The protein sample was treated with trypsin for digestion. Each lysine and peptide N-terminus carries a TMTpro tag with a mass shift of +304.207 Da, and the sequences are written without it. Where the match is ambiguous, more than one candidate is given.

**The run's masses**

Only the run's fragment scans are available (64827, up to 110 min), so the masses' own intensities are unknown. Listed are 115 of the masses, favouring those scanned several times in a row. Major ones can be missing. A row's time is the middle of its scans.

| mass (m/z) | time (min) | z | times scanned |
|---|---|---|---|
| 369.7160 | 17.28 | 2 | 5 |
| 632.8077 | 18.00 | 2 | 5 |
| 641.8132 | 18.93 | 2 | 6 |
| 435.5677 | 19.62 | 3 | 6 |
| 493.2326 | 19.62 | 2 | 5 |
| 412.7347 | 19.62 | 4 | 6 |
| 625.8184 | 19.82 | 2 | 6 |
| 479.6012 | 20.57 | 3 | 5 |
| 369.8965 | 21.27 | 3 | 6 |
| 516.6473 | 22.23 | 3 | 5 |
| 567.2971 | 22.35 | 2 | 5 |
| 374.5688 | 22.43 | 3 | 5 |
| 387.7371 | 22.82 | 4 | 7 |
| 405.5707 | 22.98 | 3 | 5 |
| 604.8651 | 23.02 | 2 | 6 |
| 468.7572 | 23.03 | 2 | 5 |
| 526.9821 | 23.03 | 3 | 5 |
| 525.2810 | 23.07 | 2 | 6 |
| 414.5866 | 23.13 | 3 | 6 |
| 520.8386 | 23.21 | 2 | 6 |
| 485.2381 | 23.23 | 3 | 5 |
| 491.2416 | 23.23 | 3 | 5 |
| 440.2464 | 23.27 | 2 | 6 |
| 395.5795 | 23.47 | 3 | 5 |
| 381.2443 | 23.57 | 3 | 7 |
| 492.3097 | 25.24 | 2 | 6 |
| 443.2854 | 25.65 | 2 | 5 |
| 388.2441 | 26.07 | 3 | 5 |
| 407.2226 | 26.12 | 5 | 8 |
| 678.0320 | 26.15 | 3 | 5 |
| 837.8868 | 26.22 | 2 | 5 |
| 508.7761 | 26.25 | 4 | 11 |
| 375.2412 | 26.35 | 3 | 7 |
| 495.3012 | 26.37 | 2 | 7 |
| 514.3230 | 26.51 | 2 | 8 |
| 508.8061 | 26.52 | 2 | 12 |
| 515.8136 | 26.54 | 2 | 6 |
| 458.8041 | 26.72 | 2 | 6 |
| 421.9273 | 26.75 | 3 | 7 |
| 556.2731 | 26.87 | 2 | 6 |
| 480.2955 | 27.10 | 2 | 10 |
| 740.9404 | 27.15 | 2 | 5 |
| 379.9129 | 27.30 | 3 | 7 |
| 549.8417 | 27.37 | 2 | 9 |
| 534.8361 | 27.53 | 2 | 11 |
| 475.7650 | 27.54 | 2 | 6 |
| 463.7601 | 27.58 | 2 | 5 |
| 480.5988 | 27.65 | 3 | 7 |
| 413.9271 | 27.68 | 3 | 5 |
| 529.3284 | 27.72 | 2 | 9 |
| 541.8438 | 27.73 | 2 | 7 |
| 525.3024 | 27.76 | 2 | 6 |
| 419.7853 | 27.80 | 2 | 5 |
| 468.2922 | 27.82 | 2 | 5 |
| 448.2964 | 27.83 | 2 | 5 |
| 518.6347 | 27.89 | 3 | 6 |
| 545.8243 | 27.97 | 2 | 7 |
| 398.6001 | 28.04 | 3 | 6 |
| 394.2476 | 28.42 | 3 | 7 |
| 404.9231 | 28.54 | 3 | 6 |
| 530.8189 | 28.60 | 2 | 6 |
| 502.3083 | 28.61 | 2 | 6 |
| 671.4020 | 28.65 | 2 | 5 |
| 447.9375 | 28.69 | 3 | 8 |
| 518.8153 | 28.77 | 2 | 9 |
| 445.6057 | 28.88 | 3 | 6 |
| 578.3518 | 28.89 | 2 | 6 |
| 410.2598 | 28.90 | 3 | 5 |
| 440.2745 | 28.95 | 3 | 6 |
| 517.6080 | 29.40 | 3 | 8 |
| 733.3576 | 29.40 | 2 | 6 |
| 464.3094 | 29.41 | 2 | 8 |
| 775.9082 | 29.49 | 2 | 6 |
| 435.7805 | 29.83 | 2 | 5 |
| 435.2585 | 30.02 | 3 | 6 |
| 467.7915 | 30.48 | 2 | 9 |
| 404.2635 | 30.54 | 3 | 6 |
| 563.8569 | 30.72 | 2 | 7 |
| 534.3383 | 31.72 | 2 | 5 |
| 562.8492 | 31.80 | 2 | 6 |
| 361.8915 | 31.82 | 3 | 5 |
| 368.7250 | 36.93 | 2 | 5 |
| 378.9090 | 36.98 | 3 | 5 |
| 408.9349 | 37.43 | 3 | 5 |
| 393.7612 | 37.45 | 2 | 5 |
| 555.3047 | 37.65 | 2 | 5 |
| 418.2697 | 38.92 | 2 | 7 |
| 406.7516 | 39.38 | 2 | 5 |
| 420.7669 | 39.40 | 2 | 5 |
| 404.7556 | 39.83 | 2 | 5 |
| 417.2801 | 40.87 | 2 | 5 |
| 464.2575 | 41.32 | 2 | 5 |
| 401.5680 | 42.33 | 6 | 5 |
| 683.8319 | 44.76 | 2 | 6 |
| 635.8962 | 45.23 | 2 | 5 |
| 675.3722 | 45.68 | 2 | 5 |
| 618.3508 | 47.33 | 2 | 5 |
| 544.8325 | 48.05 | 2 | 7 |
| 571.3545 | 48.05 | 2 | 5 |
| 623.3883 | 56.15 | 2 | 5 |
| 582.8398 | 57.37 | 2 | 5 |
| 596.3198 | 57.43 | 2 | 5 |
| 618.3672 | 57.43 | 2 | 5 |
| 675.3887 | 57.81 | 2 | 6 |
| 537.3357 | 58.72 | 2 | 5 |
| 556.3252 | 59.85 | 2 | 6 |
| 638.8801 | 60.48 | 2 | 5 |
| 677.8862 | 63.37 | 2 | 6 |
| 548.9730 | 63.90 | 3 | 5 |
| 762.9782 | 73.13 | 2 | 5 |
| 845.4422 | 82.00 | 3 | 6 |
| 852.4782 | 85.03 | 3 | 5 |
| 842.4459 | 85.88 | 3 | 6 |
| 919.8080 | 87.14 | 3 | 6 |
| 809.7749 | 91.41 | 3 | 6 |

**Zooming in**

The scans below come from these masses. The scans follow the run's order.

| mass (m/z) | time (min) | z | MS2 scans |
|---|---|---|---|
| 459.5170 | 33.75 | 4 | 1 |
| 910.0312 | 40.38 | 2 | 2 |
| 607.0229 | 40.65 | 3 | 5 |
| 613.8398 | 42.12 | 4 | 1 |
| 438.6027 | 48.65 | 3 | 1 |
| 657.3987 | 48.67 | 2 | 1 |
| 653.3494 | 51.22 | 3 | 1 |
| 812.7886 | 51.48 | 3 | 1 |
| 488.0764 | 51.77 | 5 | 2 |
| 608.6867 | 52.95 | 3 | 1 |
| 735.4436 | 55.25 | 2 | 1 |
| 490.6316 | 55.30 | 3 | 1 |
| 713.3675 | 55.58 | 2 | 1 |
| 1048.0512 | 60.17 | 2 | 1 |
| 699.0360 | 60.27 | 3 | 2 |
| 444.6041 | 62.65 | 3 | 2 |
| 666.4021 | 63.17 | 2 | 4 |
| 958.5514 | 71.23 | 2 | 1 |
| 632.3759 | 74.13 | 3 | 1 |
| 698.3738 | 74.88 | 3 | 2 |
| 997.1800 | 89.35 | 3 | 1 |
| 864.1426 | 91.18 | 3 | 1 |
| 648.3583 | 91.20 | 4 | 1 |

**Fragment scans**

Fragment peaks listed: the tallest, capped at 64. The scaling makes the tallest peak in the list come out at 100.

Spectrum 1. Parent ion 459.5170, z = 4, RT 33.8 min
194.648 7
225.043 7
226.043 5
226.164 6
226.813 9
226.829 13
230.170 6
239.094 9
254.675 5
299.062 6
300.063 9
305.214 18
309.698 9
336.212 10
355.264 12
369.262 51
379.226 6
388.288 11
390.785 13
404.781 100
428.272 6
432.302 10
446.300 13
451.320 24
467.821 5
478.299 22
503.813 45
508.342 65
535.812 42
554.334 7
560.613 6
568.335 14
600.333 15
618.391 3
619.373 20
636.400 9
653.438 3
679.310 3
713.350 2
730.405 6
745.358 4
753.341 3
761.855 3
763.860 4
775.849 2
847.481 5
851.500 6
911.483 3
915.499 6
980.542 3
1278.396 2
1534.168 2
Annotated peaks: 451.320 = y1, 226.164 = y1++, 508.342 = y2, 254.675 = y2++, 636.400 = y3, 369.262 = b1++, 404.781 = b2++, 478.299 = b3++, 535.812 = b4++, 600.333 = b5++, 618.391 = y3-H2O, 619.373 = y3-NH3, 305.214 = whole tag
Candidate sequences:
#1 KAM[+15.9949]DEQGK, probability 99%

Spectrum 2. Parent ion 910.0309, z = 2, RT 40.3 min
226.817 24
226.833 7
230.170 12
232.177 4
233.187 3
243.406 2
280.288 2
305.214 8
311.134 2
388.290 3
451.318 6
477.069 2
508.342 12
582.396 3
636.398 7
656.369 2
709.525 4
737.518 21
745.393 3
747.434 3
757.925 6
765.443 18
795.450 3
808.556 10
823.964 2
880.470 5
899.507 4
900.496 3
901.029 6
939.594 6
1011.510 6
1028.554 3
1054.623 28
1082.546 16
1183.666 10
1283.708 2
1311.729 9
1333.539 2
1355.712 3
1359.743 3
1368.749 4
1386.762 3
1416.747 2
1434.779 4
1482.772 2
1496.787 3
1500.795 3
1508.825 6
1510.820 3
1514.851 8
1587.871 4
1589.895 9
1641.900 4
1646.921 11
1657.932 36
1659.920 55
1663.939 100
Relative to scan 1, the neutral mass is about 15.99 Da lighter. Recurring here: scan 1's y1, y2 and y3.
Annotated peaks: 451.318 = y1, 508.342 = y2, 636.398 = y3, 765.443 = y4, 880.470 = y5, 1011.510 = y6, 1082.546 = y7, 737.518 = b1, 808.556 = b2, 939.594 = b3, 1054.623 = b4, 1183.666 = b5, 1311.729 = b6, 656.369 = b6++, 1368.749 = b7, 747.434 = y4-H2O, 709.525 = a1, 901.029 = precursor-H2O++, 305.214 = whole tag
Candidate sequences:
#1 KAMDEQGK, probability 99%

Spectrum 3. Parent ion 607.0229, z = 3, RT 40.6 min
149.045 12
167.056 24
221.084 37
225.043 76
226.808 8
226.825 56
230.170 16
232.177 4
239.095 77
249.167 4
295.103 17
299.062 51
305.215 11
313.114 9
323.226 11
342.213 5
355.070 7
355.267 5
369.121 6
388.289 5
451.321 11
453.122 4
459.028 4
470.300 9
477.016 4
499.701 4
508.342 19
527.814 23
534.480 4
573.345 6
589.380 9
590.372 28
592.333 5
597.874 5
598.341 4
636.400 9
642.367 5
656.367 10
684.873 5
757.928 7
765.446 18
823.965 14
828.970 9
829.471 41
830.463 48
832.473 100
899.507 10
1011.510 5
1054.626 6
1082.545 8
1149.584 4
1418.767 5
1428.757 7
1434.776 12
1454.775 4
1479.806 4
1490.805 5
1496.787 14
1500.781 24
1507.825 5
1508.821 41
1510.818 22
The same neutral mass as scan 2, at another charge and at about the same time. The peaks in common include scan 2's b4, b6++, y1, y2, y3, y4, y6 and y7.
Annotated peaks: 451.321 = y1, 508.342 = y2, 636.400 = y3, 765.446 = y4, 1011.510 = y6, 1082.545 = y7, 470.300 = b3++, 1054.626 = b4, 527.814 = b4++, 592.333 = b5++, 656.367 = b6++, 684.873 = b7++, 305.215 = whole tag
Candidate sequences:
#1 KAMDEQGK, probability 90%

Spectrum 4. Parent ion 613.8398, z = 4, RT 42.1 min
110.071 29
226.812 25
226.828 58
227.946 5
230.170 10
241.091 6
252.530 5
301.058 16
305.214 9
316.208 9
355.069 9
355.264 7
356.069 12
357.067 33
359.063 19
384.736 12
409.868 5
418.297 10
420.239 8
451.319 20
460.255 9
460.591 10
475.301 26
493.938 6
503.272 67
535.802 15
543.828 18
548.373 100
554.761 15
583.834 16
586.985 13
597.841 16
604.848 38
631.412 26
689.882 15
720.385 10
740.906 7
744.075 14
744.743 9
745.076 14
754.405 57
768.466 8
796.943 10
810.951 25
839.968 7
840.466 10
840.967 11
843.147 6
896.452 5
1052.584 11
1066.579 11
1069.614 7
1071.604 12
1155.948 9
Annotated peaks: 451.319 = y1, 548.373 = y2, 475.301 = b3++, 543.828 = b4++, 689.882 = b6++, 460.255 = b6+++, 754.405 = b7++, 503.272 = b7+++, 810.951 = b8++, 631.412 = y3-CH4SO, 768.466 = y4-CH4SO, 1069.614 = b4-NH3, 597.841 = precursor-CH4SO++++, 110.071 = imm. H, 305.214 = whole tag, 460.591 = b6+++ isotope
Candidate sequences:
#1 KPDHYEEIHM[+15.9949]PK, probability 95%

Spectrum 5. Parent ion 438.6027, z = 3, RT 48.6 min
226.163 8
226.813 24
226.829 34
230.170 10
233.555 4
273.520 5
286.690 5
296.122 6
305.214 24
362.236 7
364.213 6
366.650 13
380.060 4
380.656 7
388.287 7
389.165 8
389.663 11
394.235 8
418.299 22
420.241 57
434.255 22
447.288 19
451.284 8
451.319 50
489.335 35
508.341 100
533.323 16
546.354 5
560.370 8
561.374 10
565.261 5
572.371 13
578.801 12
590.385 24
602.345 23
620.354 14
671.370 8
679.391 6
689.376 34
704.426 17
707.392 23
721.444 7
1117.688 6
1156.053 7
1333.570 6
Annotated peaks: 451.319 = y1, 226.163 = y1++, 508.341 = y2, 420.241 = b1, 533.323 = b2, 620.354 = b3, 707.392 = b4, 590.385 = y3-NH3, 602.345 = b3-H2O, 689.376 = b4-H2O, 679.391 = a4, 305.214 = whole tag
Candidate sequences:
#1 DISSVGK, probability 99%

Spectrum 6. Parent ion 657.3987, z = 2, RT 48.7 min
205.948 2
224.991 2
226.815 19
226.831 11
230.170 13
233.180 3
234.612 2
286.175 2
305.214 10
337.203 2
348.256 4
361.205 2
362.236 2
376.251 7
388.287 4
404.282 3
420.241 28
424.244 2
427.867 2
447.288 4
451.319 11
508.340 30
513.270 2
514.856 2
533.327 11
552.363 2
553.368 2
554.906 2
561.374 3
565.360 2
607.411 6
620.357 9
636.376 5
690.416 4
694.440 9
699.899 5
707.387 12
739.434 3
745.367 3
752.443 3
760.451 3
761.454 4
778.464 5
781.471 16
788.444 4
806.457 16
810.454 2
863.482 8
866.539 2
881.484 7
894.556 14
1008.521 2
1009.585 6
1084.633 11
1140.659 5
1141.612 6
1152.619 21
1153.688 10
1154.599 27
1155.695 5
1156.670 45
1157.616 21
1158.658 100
The same neutral mass as scan 5, at another charge and at about the same time. Recurring here: that scan's b1, b2, b3, b4, y1 and y2.
Annotated peaks: 451.319 = y1, 508.340 = y2, 607.411 = y3, 694.440 = y4, 781.471 = y5, 894.556 = y6, 420.241 = b1, 533.327 = b2, 620.357 = b3, 707.387 = b4, 806.457 = b5, 863.482 = b6, 788.444 = b5-H2O, 778.464 = a5, 305.214 = whole tag
Candidate sequences:
#1 DISSVGK, probability 99%

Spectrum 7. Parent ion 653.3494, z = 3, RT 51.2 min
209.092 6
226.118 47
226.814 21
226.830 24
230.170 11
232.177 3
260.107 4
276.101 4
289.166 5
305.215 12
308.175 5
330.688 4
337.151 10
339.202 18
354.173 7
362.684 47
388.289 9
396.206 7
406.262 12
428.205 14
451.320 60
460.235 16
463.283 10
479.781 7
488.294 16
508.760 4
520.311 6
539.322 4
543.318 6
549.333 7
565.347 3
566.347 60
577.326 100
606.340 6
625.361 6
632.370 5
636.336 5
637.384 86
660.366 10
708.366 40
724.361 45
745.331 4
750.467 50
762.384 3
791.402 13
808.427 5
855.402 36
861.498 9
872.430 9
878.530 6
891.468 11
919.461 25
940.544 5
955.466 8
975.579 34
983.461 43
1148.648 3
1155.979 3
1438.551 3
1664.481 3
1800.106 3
Annotated peaks: 451.320 = y1, 566.347 = y2, 637.384 = y3, 750.467 = y4, 878.530 = y5, 975.579 = y6, 488.294 = y6++, 406.262 = b1, 463.283 = b2, 577.326 = b3, 724.361 = b4, 855.402 = b5, 983.461 = b6, 861.498 = y5-NH3, 479.781 = y6-NH3++, 543.318 = y7-H2O++, 660.366 = b4-CH4SO, 791.402 = b5-CH4SO, 919.461 = b6-CH4SO, 549.333 = a3, 955.466 = a6, 226.118 = internal QP, 260.107 = internal MQ, 339.202 = internal PQL, 305.215 = whole tag
Candidate sequences:
#1 TGNM[+15.9949]MQPQLADK, probability 95%
#2 TGNMM[+15.9949]QPQLADK, probability 5%
Localization is not certain.

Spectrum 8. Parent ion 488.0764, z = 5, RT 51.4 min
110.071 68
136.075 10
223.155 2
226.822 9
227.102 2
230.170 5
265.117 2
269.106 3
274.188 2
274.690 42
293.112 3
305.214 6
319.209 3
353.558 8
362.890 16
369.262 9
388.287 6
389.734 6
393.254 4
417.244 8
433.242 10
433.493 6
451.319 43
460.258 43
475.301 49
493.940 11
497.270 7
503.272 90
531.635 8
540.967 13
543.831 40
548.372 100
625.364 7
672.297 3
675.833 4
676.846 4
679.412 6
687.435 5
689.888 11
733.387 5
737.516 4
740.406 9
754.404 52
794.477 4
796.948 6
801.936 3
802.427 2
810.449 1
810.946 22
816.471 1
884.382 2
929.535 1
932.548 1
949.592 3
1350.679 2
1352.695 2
Against scan 4, the neutral mass is about 15.98 Da lighter. Shared peaks include scan 4's b4++, b6++, b6+++, b7++, b7+++, b8++, y1 and y2.
Annotated peaks: 451.319 = y1, 548.372 = y2, 274.690 = y2++, 679.412 = y3, 816.471 = y4, 737.516 = b1, 369.262 = b1++, 949.592 = b3, 475.301 = b3++, 543.831 = b4++, 362.890 = b4+++, 625.364 = b5++, 417.244 = b5+++, 689.888 = b6++, 460.258 = b6+++, 754.404 = b7++, 503.272 = b7+++, 810.946 = b8++, 540.967 = b8+++, 801.936 = b8-H2O++, 802.427 = b8-NH3++, 265.117 = internal YE-CO, 269.106 = internal HM, 293.112 = internal YE, 110.071 = imm. H, 136.075 = imm. Y, 305.214 = whole tag
Candidate sequences:
#1 KPDHYEEIHMPK, probability 99%

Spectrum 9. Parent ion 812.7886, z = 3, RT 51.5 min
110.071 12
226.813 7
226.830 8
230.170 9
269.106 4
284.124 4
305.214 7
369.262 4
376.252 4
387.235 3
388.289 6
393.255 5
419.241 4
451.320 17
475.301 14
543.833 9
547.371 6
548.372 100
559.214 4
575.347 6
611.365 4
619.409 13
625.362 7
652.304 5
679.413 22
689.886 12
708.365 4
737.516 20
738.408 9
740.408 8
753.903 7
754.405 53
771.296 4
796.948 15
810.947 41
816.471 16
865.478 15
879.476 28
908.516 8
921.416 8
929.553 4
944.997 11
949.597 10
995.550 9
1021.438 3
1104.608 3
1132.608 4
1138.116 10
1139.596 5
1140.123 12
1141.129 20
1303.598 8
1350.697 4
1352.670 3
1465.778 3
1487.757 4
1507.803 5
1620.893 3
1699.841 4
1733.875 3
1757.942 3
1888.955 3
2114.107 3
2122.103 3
The same neutral mass as scan 8, in a different charge state and at about the same time. The peaks in common include that scan's b5++, b6++, b7++, b8++, y1, y2, y3 and y4.
Annotated peaks: 451.320 = y1, 548.372 = y2, 679.413 = y3, 816.471 = y4, 929.553 = y5, 1350.697 = y8, 1487.757 = y9, 1699.841 = y11, 737.516 = b1, 369.262 = b1++, 949.597 = b3, 475.301 = b3++, 543.833 = b4++, 625.362 = b5++, 689.886 = b6++, 1507.803 = b7, 754.405 = b7++, 1620.893 = b8, 810.947 = b8++, 1757.942 = b9, 879.476 = b9++, 944.997 = b10++, 269.106 = internal HM, 559.214 = internal HYEE, 771.296 = internal PDHYEE, 110.071 = imm. H, 305.214 = whole tag
Candidate sequences:
#1 KPDHYEEIHMPK, probability 99%

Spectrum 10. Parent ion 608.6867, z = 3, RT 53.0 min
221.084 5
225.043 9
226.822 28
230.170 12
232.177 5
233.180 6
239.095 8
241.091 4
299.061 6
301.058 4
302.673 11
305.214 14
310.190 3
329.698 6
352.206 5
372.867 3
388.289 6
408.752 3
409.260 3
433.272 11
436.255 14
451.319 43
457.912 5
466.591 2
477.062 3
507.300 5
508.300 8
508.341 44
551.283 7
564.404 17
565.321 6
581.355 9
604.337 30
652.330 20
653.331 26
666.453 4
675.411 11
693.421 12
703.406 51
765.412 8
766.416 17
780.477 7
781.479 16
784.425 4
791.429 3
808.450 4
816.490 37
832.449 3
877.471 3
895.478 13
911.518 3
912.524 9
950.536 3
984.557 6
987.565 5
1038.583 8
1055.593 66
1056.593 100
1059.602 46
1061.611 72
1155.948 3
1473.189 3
Annotated peaks: 451.319 = y1, 508.341 = y2, 693.421 = y4, 808.450 = y5, 895.478 = y6, 433.272 = b1, 604.337 = b3, 703.406 = b4, 816.490 = b5, 310.190 = y3-NH3++, 675.411 = y4-H2O, 791.429 = y5-NH3, 877.471 = y6-H2O, 912.524 = precursor++, 305.214 = whole tag
Candidate sequences:
#1 QNGVLISN[+0.9840]GQGK, probability 90%

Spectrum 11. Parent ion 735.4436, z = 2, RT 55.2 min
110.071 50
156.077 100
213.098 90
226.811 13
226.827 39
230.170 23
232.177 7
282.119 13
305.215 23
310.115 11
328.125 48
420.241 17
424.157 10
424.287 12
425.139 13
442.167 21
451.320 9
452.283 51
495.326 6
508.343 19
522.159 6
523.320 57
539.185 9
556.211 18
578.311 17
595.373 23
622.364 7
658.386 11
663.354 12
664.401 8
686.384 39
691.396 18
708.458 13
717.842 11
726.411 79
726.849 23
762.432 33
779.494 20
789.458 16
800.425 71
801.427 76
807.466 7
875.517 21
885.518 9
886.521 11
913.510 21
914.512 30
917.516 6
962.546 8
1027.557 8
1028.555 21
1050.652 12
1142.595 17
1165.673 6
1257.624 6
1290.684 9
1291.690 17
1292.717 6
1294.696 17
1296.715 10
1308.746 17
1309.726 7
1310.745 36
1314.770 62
Annotated peaks: 451.320 = y1, 508.343 = y2, 595.373 = y3, 708.458 = y4, 779.494 = y5, 1050.652 = y8, 420.241 = b1, 578.311 = b3, 691.396 = b4, 762.432 = b5, 875.517 = b6, 962.546 = b7, 305.215 = whole tag
Candidate sequences:
#1 DGTIALSGK, probability 90%

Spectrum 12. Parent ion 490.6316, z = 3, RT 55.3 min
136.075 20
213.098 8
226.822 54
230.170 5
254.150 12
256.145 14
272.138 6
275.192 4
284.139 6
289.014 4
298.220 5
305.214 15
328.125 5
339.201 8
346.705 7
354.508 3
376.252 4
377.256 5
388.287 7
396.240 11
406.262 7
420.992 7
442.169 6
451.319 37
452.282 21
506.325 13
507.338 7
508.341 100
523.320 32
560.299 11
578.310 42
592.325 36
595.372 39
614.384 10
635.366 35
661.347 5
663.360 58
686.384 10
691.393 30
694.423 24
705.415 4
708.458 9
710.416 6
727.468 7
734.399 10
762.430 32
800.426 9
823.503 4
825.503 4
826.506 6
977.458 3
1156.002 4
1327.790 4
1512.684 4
Same neutral mass as scan 11, in a different charge state and at about the same time. Shared peaks include that scan's b3, b4, b5, y1, y2, y3 and y4.
Annotated peaks: 451.319 = y1, 508.341 = y2, 595.372 = y3, 708.458 = y4, 578.310 = b3, 691.393 = b4, 762.430 = b5, 560.299 = b3-H2O, 305.214 = whole tag
Candidate sequences:
#1 DGTIALSGK, probability 99%

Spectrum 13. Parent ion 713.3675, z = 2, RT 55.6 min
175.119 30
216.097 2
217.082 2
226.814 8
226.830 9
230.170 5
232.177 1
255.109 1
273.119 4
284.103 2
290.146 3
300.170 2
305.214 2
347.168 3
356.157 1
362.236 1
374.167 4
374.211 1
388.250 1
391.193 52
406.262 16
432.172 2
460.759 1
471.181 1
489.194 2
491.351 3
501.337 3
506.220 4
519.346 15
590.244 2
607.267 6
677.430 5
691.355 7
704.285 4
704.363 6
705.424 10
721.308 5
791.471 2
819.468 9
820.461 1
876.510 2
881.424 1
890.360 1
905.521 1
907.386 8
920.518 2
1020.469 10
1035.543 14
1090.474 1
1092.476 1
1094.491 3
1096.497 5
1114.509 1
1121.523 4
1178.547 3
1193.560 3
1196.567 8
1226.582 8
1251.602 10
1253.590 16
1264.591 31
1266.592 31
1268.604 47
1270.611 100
Annotated peaks: 175.119 = y1, 290.146 = y2, 391.193 = y3, 506.220 = y4, 607.267 = y5, 721.308 = y6, 907.386 = y7, 1020.469 = y8, 406.262 = b1, 519.346 = b2, 705.424 = b3, 819.468 = b4, 920.518 = b5, 1035.543 = b6, 273.119 = y2-NH3, 374.167 = y3-NH3, 489.194 = y4-NH3, 590.244 = y5-NH3, 704.285 = y6-NH3, 890.360 = y7-NH3, 501.337 = b2-H2O, 491.351 = a2, 677.430 = a3, 791.471 = a4, 704.363 = precursor-H2O++, 216.097 = internal NT, 217.082 = internal TD, 300.170 = internal LW, 432.172 = internal NTDT, 305.214 = whole tag
Candidate sequences:
#1 TLWNTDTDR, probability 99%

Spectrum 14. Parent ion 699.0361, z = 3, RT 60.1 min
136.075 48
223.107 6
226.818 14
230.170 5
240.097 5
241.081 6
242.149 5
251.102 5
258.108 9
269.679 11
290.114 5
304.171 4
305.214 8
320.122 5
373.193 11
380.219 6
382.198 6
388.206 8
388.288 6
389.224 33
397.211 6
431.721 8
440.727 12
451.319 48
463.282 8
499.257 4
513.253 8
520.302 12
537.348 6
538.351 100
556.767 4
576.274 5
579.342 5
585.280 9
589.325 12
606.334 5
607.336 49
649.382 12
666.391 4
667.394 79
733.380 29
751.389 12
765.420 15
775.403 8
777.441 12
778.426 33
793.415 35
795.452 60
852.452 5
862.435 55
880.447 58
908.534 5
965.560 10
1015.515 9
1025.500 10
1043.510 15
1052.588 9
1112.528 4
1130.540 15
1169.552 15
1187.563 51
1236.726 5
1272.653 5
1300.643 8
Annotated peaks: 451.319 = y1, 538.351 = y2, 269.679 = y2++, 667.394 = y3, 795.452 = y4, 908.534 = y5, 965.560 = y6, 1052.588 = y7, 463.282 = b2, 520.302 = b3, 607.336 = b4, 793.415 = b5, 880.447 = b6, 1043.510 = b7, 1130.540 = b8, 1187.563 = b9, 1300.643 = b10, 649.382 = y3-H2O, 777.441 = y4-H2O, 778.426 = y4-NH3, 389.224 = y4-H2O++, 589.325 = b4-H2O, 775.403 = b5-H2O, 862.435 = b6-H2O, 1025.500 = b7-H2O, 1112.528 = b8-H2O, 1169.552 = b9-H2O, 579.342 = a4, 765.420 = a5, 852.452 = a6, 1015.515 = a7, 1272.653 = a10, 223.107 = internal SY-CO, 240.097 = internal QE-H2O, 242.149 = internal IQ, 251.102 = internal SY, 258.108 = internal QE, 136.075 = imm. Y, 305.214 = whole tag
Candidate sequences:
#1 GTGSWSYSGIQESK, probability 99%

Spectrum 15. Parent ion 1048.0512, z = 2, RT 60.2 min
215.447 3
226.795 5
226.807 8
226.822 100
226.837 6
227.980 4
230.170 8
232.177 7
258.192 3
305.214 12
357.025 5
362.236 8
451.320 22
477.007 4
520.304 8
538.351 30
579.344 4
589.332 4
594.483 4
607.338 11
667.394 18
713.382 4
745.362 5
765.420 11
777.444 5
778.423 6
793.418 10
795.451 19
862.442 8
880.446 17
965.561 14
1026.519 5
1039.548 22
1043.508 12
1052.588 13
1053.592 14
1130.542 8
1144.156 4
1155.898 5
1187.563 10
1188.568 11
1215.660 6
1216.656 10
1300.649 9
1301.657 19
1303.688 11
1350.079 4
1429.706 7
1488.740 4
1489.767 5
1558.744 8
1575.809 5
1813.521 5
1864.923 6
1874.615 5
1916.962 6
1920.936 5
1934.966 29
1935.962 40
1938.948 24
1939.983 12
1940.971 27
The same neutral mass as scan 14, at another charge and at about the same time. Recurring here: scan 14's b9, b10, y1, y2, y3, y4, y6 and y7.
Annotated peaks: 451.320 = y1, 538.351 = y2, 667.394 = y3, 795.451 = y4, 965.561 = y6, 1052.588 = y7, 1215.660 = y8, 1575.809 = y11, 362.236 = b1, 520.304 = b3, 607.338 = b4, 793.418 = b5, 880.446 = b6, 1043.508 = b7, 1130.542 = b8, 1187.563 = b9, 1300.649 = b10, 777.444 = y4-H2O, 778.423 = y4-NH3, 589.332 = b4-H2O, 862.442 = b6-H2O, 579.344 = a4, 765.420 = a5, 1039.548 = precursor-NH3++, 305.214 = whole tag, 1053.592 = y7 isotope, 1188.568 = b9 isotope
Candidate sequences:
#1 GTGSWSYSGIQESK, probability 99%

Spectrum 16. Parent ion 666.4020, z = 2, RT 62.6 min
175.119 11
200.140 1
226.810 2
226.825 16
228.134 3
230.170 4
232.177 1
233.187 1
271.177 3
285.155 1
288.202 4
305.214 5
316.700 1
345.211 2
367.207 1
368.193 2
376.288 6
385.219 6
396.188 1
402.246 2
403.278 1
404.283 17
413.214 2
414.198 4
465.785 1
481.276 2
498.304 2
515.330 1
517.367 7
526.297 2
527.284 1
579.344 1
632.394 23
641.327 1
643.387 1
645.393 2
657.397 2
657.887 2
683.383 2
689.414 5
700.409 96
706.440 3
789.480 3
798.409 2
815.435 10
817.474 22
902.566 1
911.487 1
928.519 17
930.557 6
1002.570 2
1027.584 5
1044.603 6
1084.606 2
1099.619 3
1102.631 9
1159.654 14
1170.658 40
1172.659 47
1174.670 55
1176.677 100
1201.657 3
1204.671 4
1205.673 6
Annotated peaks: 175.119 = y1, 288.202 = y2, 402.246 = y3, 515.330 = y4, 643.387 = y5, 700.409 = y6, 815.435 = y7, 928.519 = y8, 404.283 = b1, 517.367 = b2, 632.394 = b3, 689.414 = b4, 817.474 = b5, 930.557 = b6, 1044.603 = b7, 271.177 = y2-NH3, 385.219 = y3-NH3, 498.304 = y4-NH3, 683.383 = y6-NH3, 798.409 = y7-NH3, 911.487 = y8-NH3, 376.288 = a1, 789.480 = a5, 902.566 = a6, 657.397 = precursor-H2O++, 657.887 = precursor-NH3++, 200.140 = internal IN-CO, 228.134 = internal IN, 413.214 = internal GQIN, 414.198 = internal IDGQ, 305.214 = whole tag
Candidate sequences:
#1 VIDGQINLR, probability 99%

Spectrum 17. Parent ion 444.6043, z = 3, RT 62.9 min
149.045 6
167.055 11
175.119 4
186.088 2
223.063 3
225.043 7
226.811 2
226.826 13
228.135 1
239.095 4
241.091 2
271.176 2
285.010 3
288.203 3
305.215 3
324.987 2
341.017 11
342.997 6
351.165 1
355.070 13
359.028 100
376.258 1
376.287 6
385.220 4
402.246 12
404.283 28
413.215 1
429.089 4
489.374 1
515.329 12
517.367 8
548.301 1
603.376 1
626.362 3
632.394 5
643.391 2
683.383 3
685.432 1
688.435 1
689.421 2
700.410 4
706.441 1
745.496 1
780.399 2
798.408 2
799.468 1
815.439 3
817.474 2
The same neutral mass as scan 16, at another charge and at about the same time. Recurring here: that scan's b5, y1, y2, y3, y4, y5, y6 and y7.
Annotated peaks: 175.119 = y1, 288.203 = y2, 402.246 = y3, 515.329 = y4, 643.391 = y5, 700.410 = y6, 815.439 = y7, 404.283 = b1, 517.367 = b2, 632.394 = b3, 689.421 = b4, 817.474 = b5, 271.176 = y2-NH3, 385.220 = y3-NH3, 626.362 = y5-NH3, 683.383 = y6-NH3, 798.408 = y7-NH3, 799.468 = b5-H2O, 376.287 = a1, 489.374 = a2, 413.215 = internal GQIN, 305.215 = whole tag
Candidate sequences:
#1 VIDGQINLR, probability 99%

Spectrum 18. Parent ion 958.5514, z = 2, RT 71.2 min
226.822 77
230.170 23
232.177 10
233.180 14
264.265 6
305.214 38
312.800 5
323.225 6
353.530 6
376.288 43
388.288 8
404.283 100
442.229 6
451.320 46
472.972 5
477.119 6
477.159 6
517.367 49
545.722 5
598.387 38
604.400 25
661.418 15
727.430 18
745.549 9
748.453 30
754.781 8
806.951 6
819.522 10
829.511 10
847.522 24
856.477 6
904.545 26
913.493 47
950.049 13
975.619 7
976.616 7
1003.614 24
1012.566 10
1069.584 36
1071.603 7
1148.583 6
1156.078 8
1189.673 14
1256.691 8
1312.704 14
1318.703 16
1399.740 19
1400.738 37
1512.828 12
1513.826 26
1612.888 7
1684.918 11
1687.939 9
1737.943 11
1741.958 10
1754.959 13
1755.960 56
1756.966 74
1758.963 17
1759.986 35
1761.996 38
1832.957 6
Annotated peaks: 451.320 = y1, 598.387 = y2, 727.430 = y3, 856.477 = y4, 913.493 = y5, 1012.566 = y6, 1069.584 = y7, 1312.704 = y10, 1399.740 = y11, 1512.828 = y12, 404.283 = b1, 517.367 = b2, 604.400 = b3, 661.418 = b4, 748.453 = b5, 847.522 = b6, 904.545 = b7, 1003.614 = b8, 1189.673 = b10, 1318.703 = b11, 829.511 = b6-H2O, 376.288 = a1, 819.522 = a6, 975.619 = a8, 950.049 = precursor-NH3++, 305.214 = whole tag, 976.616 = a8 isotope
Candidate sequences:
#1 VISGSVGVGEEFK, probability 99%

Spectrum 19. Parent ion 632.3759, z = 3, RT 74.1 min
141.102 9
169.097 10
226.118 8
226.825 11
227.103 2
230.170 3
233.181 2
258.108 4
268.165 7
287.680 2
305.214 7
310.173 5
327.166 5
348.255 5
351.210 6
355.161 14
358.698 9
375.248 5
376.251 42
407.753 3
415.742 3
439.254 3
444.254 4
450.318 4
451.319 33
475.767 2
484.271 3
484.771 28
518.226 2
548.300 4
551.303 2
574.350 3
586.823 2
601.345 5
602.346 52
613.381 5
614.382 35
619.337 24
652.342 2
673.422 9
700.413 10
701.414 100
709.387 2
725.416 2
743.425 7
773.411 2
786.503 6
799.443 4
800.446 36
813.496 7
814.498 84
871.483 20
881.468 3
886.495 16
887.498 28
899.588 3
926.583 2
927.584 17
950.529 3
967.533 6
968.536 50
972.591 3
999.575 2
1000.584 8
Annotated peaks: 451.319 = y1, 614.382 = y2, 743.425 = y3, 800.446 = y4, 871.483 = y5, 968.536 = y6, 484.771 = y6++, 376.251 = b1, 602.346 = b3, 701.414 = b4, 814.498 = b5, 927.584 = b6, 725.416 = y3-H2O, 950.529 = y6-H2O, 475.767 = y6-H2O++, 348.255 = a1, 574.350 = a3, 673.422 = a4, 786.503 = a5, 899.588 = a6, 141.102 = internal PA-CO, 169.097 = internal PA, 226.118 = internal PAG, 227.103 = internal PE, 258.108 = internal AGE, 355.161 = internal PAGE, 439.254 = internal PEVL, 518.226 = internal PAGEY, 305.214 = whole tag
Candidate sequences:
#1 APEVLIPAGEYK, probability 99%

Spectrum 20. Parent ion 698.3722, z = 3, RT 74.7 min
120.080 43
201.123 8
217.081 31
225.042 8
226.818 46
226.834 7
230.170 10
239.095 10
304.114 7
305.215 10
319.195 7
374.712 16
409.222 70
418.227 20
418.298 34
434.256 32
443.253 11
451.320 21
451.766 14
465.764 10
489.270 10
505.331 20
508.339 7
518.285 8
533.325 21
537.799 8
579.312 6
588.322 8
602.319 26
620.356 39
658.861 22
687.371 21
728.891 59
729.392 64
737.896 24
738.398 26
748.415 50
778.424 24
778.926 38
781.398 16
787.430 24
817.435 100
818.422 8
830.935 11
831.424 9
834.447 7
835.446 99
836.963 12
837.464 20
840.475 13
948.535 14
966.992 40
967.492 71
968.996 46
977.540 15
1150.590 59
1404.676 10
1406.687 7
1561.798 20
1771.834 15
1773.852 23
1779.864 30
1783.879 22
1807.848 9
Annotated peaks: 418.298 = b1, 840.475 = b5, 977.540 = b6, 489.270 = b6++, 537.799 = b7++, 602.319 = b8++, 658.861 = b9++, 687.371 = b10++, 737.896 = b11++, 787.430 = b12++, 836.963 = b13++, 217.081 = y2-H2O, 304.114 = y3-H2O, 728.891 = b11-H2O++, 778.424 = b12-H2O++, 120.080 = imm. F, 305.215 = whole tag, 729.392 = b11-H2O++ isotope, 738.398 = b11++ isotope, 778.926 = b12-H2O++ isotope, 837.464 = b13++ isotope
Candidate sequences:
#1 ITSFSHPEIGTVVVSES, probability 98%

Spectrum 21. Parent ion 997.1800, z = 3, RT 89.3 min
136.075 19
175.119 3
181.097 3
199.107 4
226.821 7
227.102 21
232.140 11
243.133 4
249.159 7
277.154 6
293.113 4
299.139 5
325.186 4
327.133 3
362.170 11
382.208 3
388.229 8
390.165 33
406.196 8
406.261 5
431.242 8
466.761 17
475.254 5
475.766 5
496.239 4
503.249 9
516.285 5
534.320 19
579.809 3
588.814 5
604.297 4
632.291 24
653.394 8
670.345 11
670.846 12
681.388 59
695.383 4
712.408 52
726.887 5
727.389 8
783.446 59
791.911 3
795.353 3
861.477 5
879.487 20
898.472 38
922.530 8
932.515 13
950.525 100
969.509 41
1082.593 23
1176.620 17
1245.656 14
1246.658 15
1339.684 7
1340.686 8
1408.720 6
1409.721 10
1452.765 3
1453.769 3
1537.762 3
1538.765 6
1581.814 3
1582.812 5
Annotated peaks: 175.119 = y1, 232.140 = y2, 388.229 = y4, 516.285 = y5, 712.408 = y7, 783.446 = y8, 898.472 = y9, 969.509 = y10, 1082.593 = y11, 1245.656 = y12, 1408.720 = y13, 1537.762 = y14, 406.261 = b1, 534.320 = b2, 681.388 = b3, 879.487 = b5, 950.525 = b6, 1176.620 = b8, 1339.684 = b9, 1452.765 = b10, 1581.814 = b11, 695.383 = y7-NH3, 861.477 = b5-H2O, 932.515 = b6-H2O, 653.394 = a3, 922.530 = a6, 181.097 = internal PT-H2O, 199.107 = internal PT, 227.102 = internal PE, 243.133 = internal LE, 249.159 = internal YL-CO, 277.154 = internal YL, 293.113 = internal EY, 299.139 = internal YY-CO, 325.186 = internal PVQ, 327.133 = internal YY, 382.208 = internal PVQG, 390.165 = internal PEY, 406.196 = internal EYL, 496.239 = internal PTAPE, 503.249 = internal PEYL, 632.291 = internal PEYLE, 795.353 = internal PEYLEY, 136.075 = imm. Y, 1246.658 = y12 isotope, 1340.686 = b9 isotope, 1409.721 = y13 isotope, 1453.769 = b10 isotope, 1582.812 = b11 isotope
Candidate sequences:
#1 TQFPTAPEYLEYYLADAPVQGVGR, probability 99%

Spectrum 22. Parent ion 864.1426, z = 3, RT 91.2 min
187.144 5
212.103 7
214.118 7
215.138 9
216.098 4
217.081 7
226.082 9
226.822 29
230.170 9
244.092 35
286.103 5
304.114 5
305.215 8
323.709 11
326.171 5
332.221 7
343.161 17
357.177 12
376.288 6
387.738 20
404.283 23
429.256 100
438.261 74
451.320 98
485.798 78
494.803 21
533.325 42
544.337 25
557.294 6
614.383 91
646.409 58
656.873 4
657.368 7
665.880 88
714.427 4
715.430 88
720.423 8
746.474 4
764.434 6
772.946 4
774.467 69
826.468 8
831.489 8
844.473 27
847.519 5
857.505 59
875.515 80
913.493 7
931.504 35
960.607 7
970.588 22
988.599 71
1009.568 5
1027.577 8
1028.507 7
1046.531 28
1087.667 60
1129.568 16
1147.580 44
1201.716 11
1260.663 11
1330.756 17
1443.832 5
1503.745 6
Annotated peaks: 451.320 = y1, 614.383 = y2, 715.430 = y3, 844.473 = y4, 931.504 = y5, 1046.531 = y6, 1147.580 = y7, 1260.663 = y8, 1503.745 = y10, 404.283 = b1, 533.325 = b2, 646.409 = b3, 774.467 = b4, 875.515 = b5, 988.599 = b6, 1087.667 = b7, 1201.716 = b8, 1330.756 = b9, 1443.832 = b10, 826.468 = y4-H2O, 913.493 = y5-H2O, 1129.568 = y7-H2O, 857.505 = b5-H2O, 970.588 = b6-H2O, 376.288 = a1, 746.474 = a4, 847.519 = a5, 960.607 = a6, 187.144 = internal TL-CO, 214.118 = internal VN, 215.138 = internal TL, 216.098 = internal NE-CO, 217.081 = internal TD, 226.082 = internal NE-H2O, 244.092 = internal NE, 286.103 = internal TDS-H2O, 304.114 = internal TDS, 343.161 = internal VNE, 357.177 = internal NEI, 305.215 = whole tag
Candidate sequences:
#1 VELQTLVNEITDSETYK, probability 99%

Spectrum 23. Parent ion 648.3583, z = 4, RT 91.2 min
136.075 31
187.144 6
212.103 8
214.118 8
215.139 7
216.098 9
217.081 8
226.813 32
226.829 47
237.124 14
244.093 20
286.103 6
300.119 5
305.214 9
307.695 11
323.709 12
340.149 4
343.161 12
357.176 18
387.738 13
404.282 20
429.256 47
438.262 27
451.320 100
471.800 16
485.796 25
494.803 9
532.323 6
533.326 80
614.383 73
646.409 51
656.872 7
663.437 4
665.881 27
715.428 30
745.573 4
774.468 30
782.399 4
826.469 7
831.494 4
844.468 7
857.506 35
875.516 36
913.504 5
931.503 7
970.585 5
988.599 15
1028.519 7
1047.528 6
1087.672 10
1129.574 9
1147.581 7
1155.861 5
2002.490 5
Same neutral mass as scan 22, in a different charge state and at about the same time. Recurring here: that scan's b6, b7, y1, y2, y3, y4, y5 and y7.
Annotated peaks: 451.320 = y1, 614.383 = y2, 307.695 = y2++, 715.428 = y3, 844.468 = y4, 931.503 = y5, 1147.581 = y7, 404.282 = b1, 533.326 = b2, 646.409 = b3, 774.468 = b4, 875.516 = b5, 988.599 = b6, 1087.672 = b7, 826.469 = y4-H2O, 1028.519 = y6-H2O, 1129.574 = y7-H2O, 857.506 = b5-H2O, 970.585 = b6-H2O, 187.144 = internal TL-CO, 214.118 = internal VN, 215.139 = internal TL, 216.098 = internal NE-CO, 217.081 = internal TD, 244.093 = internal NE, 343.161 = internal VNE, 357.176 = internal NEI, 136.075 = imm. Y, 305.214 = whole tag
Candidate sequences:
#1 VELQTLVNEITDSETYK, probability 99%

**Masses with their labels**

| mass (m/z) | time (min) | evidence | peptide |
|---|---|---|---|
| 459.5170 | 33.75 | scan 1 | KAM[+15.9949]DEQGK |
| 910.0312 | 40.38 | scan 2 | KAMDEQGK |
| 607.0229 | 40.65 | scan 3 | KAMDEQGK |
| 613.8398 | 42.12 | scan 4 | KPDHYEEIHM[+15.9949]PK |
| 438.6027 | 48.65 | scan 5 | DISSVGK |
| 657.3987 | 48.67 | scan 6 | DISSVGK |
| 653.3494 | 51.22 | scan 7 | TGNM[+15.9949]MQPQLADK (site uncertain) |
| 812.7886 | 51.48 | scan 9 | KPDHYEEIHMPK |
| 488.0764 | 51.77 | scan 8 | KPDHYEEIHMPK |
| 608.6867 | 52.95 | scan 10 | QNGVLISN[+0.9840]GQGK |
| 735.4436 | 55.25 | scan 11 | DGTIALSGK |
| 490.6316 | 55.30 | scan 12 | DGTIALSGK |
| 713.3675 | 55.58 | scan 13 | TLWNTDTDR |
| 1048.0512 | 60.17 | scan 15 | GTGSWSYSGIQESK |
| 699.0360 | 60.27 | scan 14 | GTGSWSYSGIQESK |
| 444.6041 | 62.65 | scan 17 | VIDGQINLR |
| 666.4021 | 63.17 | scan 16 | VIDGQINLR |
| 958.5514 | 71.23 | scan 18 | VISGSVGVGEEFK |
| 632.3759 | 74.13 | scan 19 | APEVLIPAGEYK |
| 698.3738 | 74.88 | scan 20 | ITSFSHPEIGTVVVSES |
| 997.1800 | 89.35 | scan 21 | TQFPTAPEYLEYYLADAPVQGVGR |
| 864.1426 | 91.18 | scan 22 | VELQTLVNEITDSETYK |
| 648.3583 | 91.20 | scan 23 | VELQTLVNEITDSETYK |